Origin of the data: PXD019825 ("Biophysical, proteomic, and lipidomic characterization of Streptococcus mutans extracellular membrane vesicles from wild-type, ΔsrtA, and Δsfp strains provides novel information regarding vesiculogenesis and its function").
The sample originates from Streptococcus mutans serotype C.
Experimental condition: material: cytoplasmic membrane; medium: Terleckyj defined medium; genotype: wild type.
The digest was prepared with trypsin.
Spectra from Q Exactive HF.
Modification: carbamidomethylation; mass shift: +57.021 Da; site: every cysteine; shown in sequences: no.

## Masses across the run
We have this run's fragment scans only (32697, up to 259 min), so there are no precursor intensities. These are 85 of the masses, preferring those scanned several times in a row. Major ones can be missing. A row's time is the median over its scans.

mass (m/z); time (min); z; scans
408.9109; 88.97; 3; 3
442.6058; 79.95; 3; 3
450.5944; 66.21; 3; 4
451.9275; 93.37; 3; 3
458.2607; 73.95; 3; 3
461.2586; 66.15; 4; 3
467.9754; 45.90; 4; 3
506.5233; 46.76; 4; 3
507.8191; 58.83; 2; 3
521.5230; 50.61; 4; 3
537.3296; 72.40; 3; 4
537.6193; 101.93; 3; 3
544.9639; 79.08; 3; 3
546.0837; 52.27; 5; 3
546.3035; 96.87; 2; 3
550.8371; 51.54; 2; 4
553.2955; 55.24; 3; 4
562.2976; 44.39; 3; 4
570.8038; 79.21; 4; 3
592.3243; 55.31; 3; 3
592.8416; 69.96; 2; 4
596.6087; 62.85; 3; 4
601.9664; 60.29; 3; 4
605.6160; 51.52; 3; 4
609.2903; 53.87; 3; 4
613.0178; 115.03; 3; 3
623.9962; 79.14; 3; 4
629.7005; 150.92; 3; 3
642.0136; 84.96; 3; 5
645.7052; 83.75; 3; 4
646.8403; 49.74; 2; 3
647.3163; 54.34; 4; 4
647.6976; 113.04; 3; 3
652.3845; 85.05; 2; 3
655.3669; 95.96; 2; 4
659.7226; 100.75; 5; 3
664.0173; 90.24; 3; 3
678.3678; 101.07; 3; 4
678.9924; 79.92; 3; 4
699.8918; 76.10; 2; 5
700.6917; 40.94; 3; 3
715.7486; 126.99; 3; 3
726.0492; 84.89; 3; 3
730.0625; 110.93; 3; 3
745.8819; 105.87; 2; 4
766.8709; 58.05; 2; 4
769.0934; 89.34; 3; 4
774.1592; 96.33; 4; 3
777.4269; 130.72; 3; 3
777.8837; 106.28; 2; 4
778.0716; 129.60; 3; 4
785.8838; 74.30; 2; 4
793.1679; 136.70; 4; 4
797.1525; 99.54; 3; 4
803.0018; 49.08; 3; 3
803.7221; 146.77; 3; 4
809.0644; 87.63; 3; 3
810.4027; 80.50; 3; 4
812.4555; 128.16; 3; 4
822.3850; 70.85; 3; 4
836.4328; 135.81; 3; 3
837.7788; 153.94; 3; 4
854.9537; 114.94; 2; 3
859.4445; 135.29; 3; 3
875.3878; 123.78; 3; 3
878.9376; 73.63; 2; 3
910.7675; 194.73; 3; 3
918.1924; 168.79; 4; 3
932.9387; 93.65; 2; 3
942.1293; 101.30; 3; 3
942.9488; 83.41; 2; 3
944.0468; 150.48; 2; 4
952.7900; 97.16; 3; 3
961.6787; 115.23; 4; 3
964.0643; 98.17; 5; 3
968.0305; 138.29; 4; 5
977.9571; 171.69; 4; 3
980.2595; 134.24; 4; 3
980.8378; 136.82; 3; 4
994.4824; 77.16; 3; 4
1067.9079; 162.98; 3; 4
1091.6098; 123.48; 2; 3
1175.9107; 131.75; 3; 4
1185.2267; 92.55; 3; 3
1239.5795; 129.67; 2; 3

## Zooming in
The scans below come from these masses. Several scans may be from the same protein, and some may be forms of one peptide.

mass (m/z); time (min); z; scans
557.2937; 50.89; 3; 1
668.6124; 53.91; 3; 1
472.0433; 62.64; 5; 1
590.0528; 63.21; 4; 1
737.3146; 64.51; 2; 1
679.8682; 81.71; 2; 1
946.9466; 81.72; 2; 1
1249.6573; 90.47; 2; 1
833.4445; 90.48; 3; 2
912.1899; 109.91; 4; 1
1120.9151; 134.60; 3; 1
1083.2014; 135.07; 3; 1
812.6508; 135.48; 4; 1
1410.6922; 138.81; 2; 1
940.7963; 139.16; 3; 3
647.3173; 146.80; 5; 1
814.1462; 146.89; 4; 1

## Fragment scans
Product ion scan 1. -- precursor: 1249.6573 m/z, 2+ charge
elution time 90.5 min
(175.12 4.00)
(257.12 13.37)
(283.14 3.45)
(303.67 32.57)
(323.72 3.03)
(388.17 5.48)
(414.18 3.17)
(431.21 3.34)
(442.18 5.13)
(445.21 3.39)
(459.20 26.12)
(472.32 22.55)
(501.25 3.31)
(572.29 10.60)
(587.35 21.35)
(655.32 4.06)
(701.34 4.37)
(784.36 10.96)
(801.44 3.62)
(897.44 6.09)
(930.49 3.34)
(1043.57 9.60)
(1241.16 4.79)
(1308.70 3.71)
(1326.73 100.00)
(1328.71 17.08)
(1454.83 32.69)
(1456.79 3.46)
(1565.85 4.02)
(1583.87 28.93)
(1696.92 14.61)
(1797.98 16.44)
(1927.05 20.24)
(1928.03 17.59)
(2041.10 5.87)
ID: AGQMAIETIEKPSVIEVDDAIIR
How sure: 99%
Assignments:
y12	1326.73
y13	1454.83
y14	1583.87
b5	459.20
y4	472.32
y5	587.35
y17	1927.05
y16	1797.98
b3	257.12
b8-H2O	784.36
b6	572.29
y9	1043.57
b9-H2O	897.44
b4	388.17
b5-NH3	442.18
p-NH3(2+)	1241.16
b7	701.34
y14-H2O	1565.85
y1	175.12
y7	801.44
int MAIE	445.21
a5	431.21
y8	930.49

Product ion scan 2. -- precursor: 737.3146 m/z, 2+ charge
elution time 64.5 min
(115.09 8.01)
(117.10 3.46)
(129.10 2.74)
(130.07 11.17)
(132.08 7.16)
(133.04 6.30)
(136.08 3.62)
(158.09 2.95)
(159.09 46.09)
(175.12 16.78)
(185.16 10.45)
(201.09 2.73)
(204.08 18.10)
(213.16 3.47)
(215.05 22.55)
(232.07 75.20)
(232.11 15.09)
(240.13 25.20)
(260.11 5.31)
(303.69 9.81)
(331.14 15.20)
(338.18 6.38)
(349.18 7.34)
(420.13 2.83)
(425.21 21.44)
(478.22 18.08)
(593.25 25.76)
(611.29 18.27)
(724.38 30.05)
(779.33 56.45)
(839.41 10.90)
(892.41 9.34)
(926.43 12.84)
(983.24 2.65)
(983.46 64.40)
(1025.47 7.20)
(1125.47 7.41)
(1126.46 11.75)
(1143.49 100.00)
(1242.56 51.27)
ID: ACVCGSDLWSYR
How sure: 99%
Assignments:
y9	1143.49
b2	232.07
y8	983.46
y10	1242.56
imm. W	159.09
y5	724.38
y3	425.21
y4	611.29
a2	204.08
y1	175.12
b3	331.14
int CV-CO	232.11
y9-NH3	1126.46
y6	839.41
y9-H2O	1125.47
y2	338.18
imm. C(cam)	133.04
int CV	260.11
imm. Y	136.08
y1-NH3	158.09

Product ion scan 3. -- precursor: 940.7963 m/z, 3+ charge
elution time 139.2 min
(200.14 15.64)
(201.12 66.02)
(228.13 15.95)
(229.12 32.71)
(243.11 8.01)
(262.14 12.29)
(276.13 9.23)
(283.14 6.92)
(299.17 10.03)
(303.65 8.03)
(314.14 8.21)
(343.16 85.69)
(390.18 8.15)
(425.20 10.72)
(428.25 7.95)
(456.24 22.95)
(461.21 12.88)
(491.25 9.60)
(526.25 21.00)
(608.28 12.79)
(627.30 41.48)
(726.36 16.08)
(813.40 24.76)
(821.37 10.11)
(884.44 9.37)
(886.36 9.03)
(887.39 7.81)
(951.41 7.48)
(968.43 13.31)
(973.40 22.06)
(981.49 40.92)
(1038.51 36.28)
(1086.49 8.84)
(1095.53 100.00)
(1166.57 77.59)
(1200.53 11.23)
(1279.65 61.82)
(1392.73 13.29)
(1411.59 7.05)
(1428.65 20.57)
ID: DINLSDYFFQNAIIAGGPASVTTYDK
How sure: 99%
Assignments:
y11	1095.53
b3	343.16
y12	1166.57
a2	201.12
y13	1279.65
y5	627.30
y9	981.49
y10	1038.51
b2	229.12
y7	813.40
b4	456.24
y4	526.25
b12	1428.65
y6	726.36
int IN	228.13
int IN-CO	200.14
b8	968.43
y14	1392.73
int FQNA	461.21
y2	262.14
y3	425.20
b7	821.37
int NAI	299.17
y9(2+)	491.25
y8	884.44
int FQ	276.13
int QNA	314.14
int FQN	390.18
int QN	243.11
a4	428.25
b8-NH3	951.41
int AGGP	283.14

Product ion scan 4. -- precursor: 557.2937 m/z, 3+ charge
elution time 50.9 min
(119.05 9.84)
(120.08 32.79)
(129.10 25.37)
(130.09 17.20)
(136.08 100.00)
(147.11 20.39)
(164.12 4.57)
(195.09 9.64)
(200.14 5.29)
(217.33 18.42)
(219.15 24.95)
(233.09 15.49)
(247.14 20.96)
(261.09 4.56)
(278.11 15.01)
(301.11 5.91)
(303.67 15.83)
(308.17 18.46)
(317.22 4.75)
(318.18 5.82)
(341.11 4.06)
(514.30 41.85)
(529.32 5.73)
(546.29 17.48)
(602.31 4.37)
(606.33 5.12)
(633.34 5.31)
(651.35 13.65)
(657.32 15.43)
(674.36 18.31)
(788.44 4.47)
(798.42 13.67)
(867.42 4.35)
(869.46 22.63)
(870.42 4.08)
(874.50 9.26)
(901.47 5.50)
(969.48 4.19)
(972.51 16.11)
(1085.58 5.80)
ID: YNIGHLANIQNDAVK
How sure: 99%
Assignments:
imm. Y	136.08
y1-H2O	129.10
y1	147.11
int IGH	308.17
y5	546.29
y1-NH3	130.09
y9	972.51
y6-NH3	657.32
b2	278.11
int GH	195.09
int NDA	301.11
y8	901.47
y3	317.22
b2-NH3	261.09

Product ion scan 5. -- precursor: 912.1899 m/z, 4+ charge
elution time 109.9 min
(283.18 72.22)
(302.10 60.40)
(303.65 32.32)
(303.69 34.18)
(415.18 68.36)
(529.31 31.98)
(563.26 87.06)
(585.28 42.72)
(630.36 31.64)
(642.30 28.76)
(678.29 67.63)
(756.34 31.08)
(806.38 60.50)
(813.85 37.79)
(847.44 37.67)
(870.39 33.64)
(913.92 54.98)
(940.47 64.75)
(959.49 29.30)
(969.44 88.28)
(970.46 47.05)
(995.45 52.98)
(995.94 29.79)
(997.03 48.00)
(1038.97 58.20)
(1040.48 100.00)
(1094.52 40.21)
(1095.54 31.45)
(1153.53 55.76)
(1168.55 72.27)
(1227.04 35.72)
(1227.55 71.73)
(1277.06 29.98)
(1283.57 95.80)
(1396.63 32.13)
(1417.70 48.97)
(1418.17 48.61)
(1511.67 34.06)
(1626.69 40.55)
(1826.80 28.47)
ID: AVLDGEINPGKVFTQSYSLDDIDQAYKDMQER
How sure: 99%
Assignments:
y8	1040.48
y10	1283.57
y7	969.44
y4	563.26
y9	1168.55
int PGK	283.18
int LDGE	415.18
y5	678.29
y6	806.38
int DGE	302.10
y17(2+)	1038.97
y19(2+)	1153.53
y15(2+)	913.92
y16(2+)	995.45
b6	585.28
y13	1626.69
y13(2+)	813.85
y20(2+)	1227.04
y12	1511.67
y14(2+)	870.39
y11	1396.63
int PGKVF	529.31
int PGKVFT	630.36
y12(2+)	756.34
y10(2+)	642.30
y15	1826.80

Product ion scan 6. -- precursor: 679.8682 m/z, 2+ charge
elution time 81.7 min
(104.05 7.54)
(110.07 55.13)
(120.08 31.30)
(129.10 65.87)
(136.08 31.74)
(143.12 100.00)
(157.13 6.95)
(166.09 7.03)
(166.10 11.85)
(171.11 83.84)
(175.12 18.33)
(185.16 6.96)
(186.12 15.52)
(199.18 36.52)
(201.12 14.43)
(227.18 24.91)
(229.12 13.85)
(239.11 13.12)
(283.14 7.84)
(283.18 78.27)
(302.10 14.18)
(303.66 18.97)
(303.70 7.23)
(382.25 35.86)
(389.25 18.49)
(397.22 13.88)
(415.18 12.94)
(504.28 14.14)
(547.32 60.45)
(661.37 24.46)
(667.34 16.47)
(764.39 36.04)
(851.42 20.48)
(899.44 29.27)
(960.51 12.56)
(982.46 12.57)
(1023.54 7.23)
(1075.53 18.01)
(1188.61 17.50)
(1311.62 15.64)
ID: AVLDGEINPGKVF
How sure: 99%
Assignments:
a2	143.12
b2	171.11
int PGK	283.18
y5	547.32
int PGKV	382.25
imm. F	120.08
y6	661.37
y10	1075.53
y11	1188.61
int DGE	302.10
int NPGK	397.22
int LDGE	415.18
y9	960.51
y1	166.09

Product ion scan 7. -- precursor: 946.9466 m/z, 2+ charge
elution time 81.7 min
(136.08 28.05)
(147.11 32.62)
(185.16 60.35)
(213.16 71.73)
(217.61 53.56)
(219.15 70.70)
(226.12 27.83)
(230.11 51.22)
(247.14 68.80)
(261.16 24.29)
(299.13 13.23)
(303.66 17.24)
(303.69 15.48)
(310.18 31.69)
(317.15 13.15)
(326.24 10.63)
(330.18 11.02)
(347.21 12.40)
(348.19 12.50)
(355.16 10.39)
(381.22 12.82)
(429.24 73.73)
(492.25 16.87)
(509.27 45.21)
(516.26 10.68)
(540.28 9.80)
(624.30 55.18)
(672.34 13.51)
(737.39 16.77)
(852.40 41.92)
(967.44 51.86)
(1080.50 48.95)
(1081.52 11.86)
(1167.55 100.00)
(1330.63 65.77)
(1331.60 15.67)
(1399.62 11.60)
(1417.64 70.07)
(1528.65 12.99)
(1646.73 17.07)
ID: VFTQSYSLDDIDQAYK
How sure: 99%
Assignments:
y10	1167.55
a2	219.15
y12	1417.64
b2	247.14
y11	1330.63
y5	624.30
y8	967.44
int TQ	230.11
y9	1080.50
y4	509.27
y7	852.40
y1	147.11
y2	310.18
imm. Y	136.08
y14	1646.73
y4-NH3	492.25
y6	737.39
int TQS-H2O	299.13
int TQS	317.15
y13-NH3	1528.65
y3	381.22
b3	348.19
y12-H2O	1399.62
b3-H2O	330.18

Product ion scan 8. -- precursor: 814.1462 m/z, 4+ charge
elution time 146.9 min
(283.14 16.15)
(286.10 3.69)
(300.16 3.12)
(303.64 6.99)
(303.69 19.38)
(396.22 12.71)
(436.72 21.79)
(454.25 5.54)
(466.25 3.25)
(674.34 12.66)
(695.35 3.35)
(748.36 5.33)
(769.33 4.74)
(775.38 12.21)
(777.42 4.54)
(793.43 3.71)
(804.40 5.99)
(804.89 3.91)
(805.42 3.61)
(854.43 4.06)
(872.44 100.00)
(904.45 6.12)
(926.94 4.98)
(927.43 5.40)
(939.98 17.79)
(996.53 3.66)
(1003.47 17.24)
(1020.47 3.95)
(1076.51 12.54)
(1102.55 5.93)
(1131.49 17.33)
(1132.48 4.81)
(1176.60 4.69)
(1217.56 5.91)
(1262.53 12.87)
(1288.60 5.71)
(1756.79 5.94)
ID: unassigned

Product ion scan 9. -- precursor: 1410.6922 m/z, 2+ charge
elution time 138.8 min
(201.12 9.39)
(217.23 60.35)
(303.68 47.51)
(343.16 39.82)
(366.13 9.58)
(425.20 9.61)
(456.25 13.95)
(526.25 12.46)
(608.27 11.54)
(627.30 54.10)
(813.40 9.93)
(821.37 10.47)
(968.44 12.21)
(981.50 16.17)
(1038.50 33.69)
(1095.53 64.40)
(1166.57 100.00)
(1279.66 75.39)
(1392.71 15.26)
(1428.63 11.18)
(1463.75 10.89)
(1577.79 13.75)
Same neutral mass as scan 3, in a different charge state and at about the same time. The peaks in common include that scan's y5, y7, y9, y10, y11, y12, y13 and y14.
ID: DINLSDYFFQNAIIAGGPASVTTYDK
How sure: 99%
Assignments:
y12	1166.57
y13	1279.66
y11	1095.53
y5	627.30
b3	343.16
y10	1038.50
y9	981.50
y14	1392.71
b4	456.25
y16	1577.79
y4	526.25
b8	968.44
b12	1428.63
y15	1463.75
b7	821.37
y7	813.40
y3	425.20
int SDY	366.13
a2	201.12

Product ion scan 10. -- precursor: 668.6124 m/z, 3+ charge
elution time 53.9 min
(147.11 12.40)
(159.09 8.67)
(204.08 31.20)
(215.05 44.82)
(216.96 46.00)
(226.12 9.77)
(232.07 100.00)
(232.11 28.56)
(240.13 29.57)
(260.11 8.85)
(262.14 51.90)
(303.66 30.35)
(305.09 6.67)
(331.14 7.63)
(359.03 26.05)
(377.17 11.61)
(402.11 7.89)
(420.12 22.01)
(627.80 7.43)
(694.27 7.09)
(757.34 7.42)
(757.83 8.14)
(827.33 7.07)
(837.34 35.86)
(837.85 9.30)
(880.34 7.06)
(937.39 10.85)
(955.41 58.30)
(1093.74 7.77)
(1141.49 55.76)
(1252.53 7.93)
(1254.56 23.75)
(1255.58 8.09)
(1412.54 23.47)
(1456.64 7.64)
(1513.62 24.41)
Compared with scan 2, the neutral mass is about 530.20 Da heavier. Shared peaks include that scan's b2 and b3. Shifted by that mass: that scan's y3 to 955.41 (y8 here), y4 to 1141.49 (y9 here), y5 to 1254.56 (y10 here).
ID: ACVCGSDLWSYRGDDDK
How sure: 99%
Assignments:
b2	232.07
y8	955.41
y9	1141.49
y2	262.14
y14(2+)	837.34
a2	204.08
int CV-CO	232.11
y10	1254.56
int CGSD	420.12
y1	147.11
y3	377.17
y8-H2O	937.39
int CV	260.11
imm. W	159.09
y13(2+) iso1	757.83
y12	1456.64
b3	331.14
y10(2+)	627.80
y13(2+)	757.34
int CGS	305.09

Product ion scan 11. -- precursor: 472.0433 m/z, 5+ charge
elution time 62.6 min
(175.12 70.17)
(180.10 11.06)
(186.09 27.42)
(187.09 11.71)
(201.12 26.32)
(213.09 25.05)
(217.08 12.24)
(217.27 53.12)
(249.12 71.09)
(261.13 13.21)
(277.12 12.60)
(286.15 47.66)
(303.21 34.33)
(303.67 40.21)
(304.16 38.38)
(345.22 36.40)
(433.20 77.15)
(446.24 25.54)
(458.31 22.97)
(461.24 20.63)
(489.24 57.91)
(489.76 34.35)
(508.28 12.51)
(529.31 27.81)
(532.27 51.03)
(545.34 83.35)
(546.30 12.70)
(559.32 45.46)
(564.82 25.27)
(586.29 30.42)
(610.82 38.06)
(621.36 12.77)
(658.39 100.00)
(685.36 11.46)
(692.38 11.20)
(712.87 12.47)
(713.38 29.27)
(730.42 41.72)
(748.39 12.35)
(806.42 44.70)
ID: HKDRQELALEFGATDIVEER
How sure: 90%
Assignments:
y3	433.20
y1	175.12
y4	532.27
y2-H2O	286.15
y2	304.16
b10(2+)	610.82
b8(2+)	489.76
int ALEF	461.24
b9(2+)	546.30
b12(2+)	712.87
b13(2+)	748.39

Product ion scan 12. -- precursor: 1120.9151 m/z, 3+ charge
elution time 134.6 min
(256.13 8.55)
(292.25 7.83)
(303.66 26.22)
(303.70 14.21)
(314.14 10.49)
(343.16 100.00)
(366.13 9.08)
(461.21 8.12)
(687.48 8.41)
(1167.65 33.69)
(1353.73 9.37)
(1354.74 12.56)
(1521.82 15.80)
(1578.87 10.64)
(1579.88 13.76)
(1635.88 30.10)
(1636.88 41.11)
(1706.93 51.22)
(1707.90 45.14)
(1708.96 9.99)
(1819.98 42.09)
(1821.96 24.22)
Against scan 9, this peptide measures about 540.35 Da heavier. Recurring here: that scan's b3. Moved by the same mass: that scan's y5 to 1167.65 (y10 here), y9 to 1521.82 (y14 here), y10 to 1578.87 (y15 here), y11 to 1635.88 (y16 here), y12 to 1706.93 (y17 here).
ID: DINLSDYFFQNAIIAGGPASVTTYDKSVLLK
How sure: 90%
Assignments:
b3	343.16
y17	1706.93
y18	1819.98
y16 iso1	1636.88
y10	1167.65
y16	1635.88
y14	1521.82
y15 iso1	1579.88
y15	1578.87
int QNA	314.14
int SDY	366.13
int PAS	256.13
y6	687.48
int FQNA	461.21

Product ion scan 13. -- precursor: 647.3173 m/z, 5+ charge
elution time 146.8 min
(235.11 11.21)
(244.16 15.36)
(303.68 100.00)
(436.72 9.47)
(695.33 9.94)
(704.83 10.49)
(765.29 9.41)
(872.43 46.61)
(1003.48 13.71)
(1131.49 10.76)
ID: IPGQPSDYSEGMIASLLALADVMPTGYHAAR selected as M+1
How sure: 50%
Runners-up: IPGQ(deam)PSDYSEGMIASLLALADVMPTGYHAAR, 10%
Assignments, assuming the first:
y8	872.43
y9	1003.48
b11	1131.49
b7	695.33
y8(2+)	436.72

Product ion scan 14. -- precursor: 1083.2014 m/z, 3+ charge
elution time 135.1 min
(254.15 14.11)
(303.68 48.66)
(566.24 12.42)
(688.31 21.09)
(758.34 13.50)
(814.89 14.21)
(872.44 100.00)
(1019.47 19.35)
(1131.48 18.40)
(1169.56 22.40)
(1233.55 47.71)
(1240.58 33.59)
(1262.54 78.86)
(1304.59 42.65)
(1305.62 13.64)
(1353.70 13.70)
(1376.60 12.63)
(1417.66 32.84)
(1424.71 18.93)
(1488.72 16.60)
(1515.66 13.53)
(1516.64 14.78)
ID: IPGQPSDYSEGMIASLLALADVM(ox)PTGYHAAR
How sure: 60%
Assignments:
y8	872.44
b12	1262.54
y11	1233.55
y12	1304.59
y27-H2O(2+)	1417.66
y11-CH4SO	1169.56
y9	1019.47
y14-CH4SO	1424.71
b11	1131.48
y14	1488.72
b15-NH3	1516.64
b15-H2O	1515.66
y7-NH3	758.34

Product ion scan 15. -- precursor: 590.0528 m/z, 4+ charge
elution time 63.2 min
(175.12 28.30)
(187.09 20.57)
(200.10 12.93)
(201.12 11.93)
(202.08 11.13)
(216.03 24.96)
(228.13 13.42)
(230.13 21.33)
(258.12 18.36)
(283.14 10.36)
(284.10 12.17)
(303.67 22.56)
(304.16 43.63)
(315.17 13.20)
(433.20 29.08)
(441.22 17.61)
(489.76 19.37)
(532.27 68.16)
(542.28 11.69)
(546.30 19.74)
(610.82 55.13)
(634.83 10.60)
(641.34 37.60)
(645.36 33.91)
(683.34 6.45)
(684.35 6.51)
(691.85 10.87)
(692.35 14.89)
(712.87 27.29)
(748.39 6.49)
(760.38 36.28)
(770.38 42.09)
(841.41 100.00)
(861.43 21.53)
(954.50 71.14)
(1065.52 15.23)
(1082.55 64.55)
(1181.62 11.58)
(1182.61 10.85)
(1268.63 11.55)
ID: HKDRQELALEFGATDIVEER selected as M+1
How sure: 99%
Assignments:
y4	532.27
b10(2+)	610.82
y2	304.16
y6	760.38
y5	645.36
y3	433.20
y1	175.12
b12(2+)	712.87
y7	861.43
b9(2+)	546.30
b8(2+)	489.76
y4-NH3(2+)	258.12
b13(2+)	748.39

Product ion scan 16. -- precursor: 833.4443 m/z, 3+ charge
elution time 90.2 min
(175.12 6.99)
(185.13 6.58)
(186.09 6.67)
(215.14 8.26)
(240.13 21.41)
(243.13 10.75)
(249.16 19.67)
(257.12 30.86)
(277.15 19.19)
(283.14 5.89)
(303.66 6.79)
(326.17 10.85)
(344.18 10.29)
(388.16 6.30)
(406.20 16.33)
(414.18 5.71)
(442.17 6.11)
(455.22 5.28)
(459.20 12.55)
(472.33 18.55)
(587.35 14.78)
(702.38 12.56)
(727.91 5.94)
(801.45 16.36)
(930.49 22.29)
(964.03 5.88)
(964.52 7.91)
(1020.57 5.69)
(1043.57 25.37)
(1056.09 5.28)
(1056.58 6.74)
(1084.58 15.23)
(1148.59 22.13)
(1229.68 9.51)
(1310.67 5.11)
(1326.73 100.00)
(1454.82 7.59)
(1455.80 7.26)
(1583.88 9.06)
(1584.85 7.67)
Same neutral mass as scan 1, in a different charge state and at about the same time. Recurring here: that scan's y4, y5, y7, y8, y9, y12, y13 and y14.
ID: AGQMAIETIEKPSVIEVDDAIIR
How sure: 99%
Assignments:
y12	1326.73
b3	257.12
y9	1043.57
y8	930.49
y4	472.33
y7	801.45
y5	587.35
y6	702.38
b5	459.20
int IET-H2O	326.17
int IE	243.13
int IET	344.18
y11	1229.68
y14	1583.88
int TI	215.14
y13	1454.82
y1	175.12
int GQ	186.09
int AI	185.13
b4	388.16
b5-NH3	442.17
y13(2+)	727.91
y17(2+)	964.03
y18(2+)	1020.57
y19(2+)	1056.09

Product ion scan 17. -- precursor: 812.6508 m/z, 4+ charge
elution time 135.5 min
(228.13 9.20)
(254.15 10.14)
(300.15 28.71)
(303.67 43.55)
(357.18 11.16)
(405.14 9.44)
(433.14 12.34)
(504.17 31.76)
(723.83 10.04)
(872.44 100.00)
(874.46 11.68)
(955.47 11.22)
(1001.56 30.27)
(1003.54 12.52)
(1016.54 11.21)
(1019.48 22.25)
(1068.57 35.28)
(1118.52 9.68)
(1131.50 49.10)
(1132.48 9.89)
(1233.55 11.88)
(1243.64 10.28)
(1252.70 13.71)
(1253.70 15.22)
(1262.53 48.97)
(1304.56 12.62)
ID: IPGQPSDYSEGMIASLLALADVM(ox)PTGYHAAR
How sure: 60%
Assignments:
y8	872.44
b11	1131.50
b12	1262.53
int LAD	300.15
y9	1019.48
y11	1233.55
y9-CH4SO	955.47
y10	1118.52
int SEGM	405.14

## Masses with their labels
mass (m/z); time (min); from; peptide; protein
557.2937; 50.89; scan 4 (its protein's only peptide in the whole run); YNIGHLANIQNDAVK; comD (rests on one peptide)
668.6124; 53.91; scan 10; ACVCGSDLWSYRGDDDK; Zinc-dependent alcohol dehydrogenase family protein (A0AAX1K303)
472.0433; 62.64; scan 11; HKDRQELALEFGATDIVEER; Zinc-dependent alcohol dehydrogenase family protein (A0AAX1K303)
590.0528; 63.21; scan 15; HKDRQELALEFGATDIVEER selected as M+1; Zinc-dependent alcohol dehydrogenase family protein (A0AAX1K303)
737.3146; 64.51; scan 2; ACVCGSDLWSYR; Zinc-dependent alcohol dehydrogenase family protein (A0AAX1K303)
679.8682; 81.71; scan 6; AVLDGEINPGKVF; Zinc-dependent alcohol dehydrogenase family protein (A0AAX1K303)
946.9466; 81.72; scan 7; VFTQSYSLDDIDQAYK; Zinc-dependent alcohol dehydrogenase family protein (A0AAX1K303)
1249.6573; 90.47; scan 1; AGQMAIETIEKPSVIEVDDAIIR; Zinc-dependent alcohol dehydrogenase family protein (A0AAX1K303)
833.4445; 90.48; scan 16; AGQMAIETIEKPSVIEVDDAIIR; Zinc-dependent alcohol dehydrogenase family protein (A0AAX1K303)
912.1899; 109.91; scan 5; AVLDGEINPGKVFTQSYSLDDIDQAYKDMQER; Zinc-dependent alcohol dehydrogenase family protein (A0AAX1K303)
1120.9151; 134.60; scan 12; DINLSDYFFQNAIIAGGPASVTTYDKSVLLK; Zinc-dependent alcohol dehydrogenase family protein (A0AAX1K303)
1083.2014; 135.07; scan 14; IPGQPSDYSEGMIASLLALADVM(ox)PTGYHAAR (uncertain); Zinc-dependent alcohol dehydrogenase family protein (A0AAX1K303), if the peptide is right
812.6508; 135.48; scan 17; IPGQPSDYSEGMIASLLALADVM(ox)PTGYHAAR (uncertain); Zinc-dependent alcohol dehydrogenase family protein (A0AAX1K303), if the peptide is right
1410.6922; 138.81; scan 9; DINLSDYFFQNAIIAGGPASVTTYDK; Zinc-dependent alcohol dehydrogenase family protein (A0AAX1K303)
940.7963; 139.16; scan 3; DINLSDYFFQNAIIAGGPASVTTYDK; Zinc-dependent alcohol dehydrogenase family protein (A0AAX1K303)
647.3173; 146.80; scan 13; IPGQPSDYSEGMIASLLALADVMPTGYHAAR selected as M+1 (only a guess); Zinc-dependent alcohol dehydrogenase family protein (A0AAX1K303), if the peptide is right
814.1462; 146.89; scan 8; unknown; -

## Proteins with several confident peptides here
- Scans 1, 2, 3, 5, 6, 7, 9, 10, 11, 12, 15 and 16: 9 peptides of Zinc-dependent alcohol dehydrogenase family protein (IGS65_009140, A0AAX1K303). These scans cover residues 9-31, 35-51, 204-223 and 276-338 of its 349 residues. Scans 13, 14 and 17 may belong here too.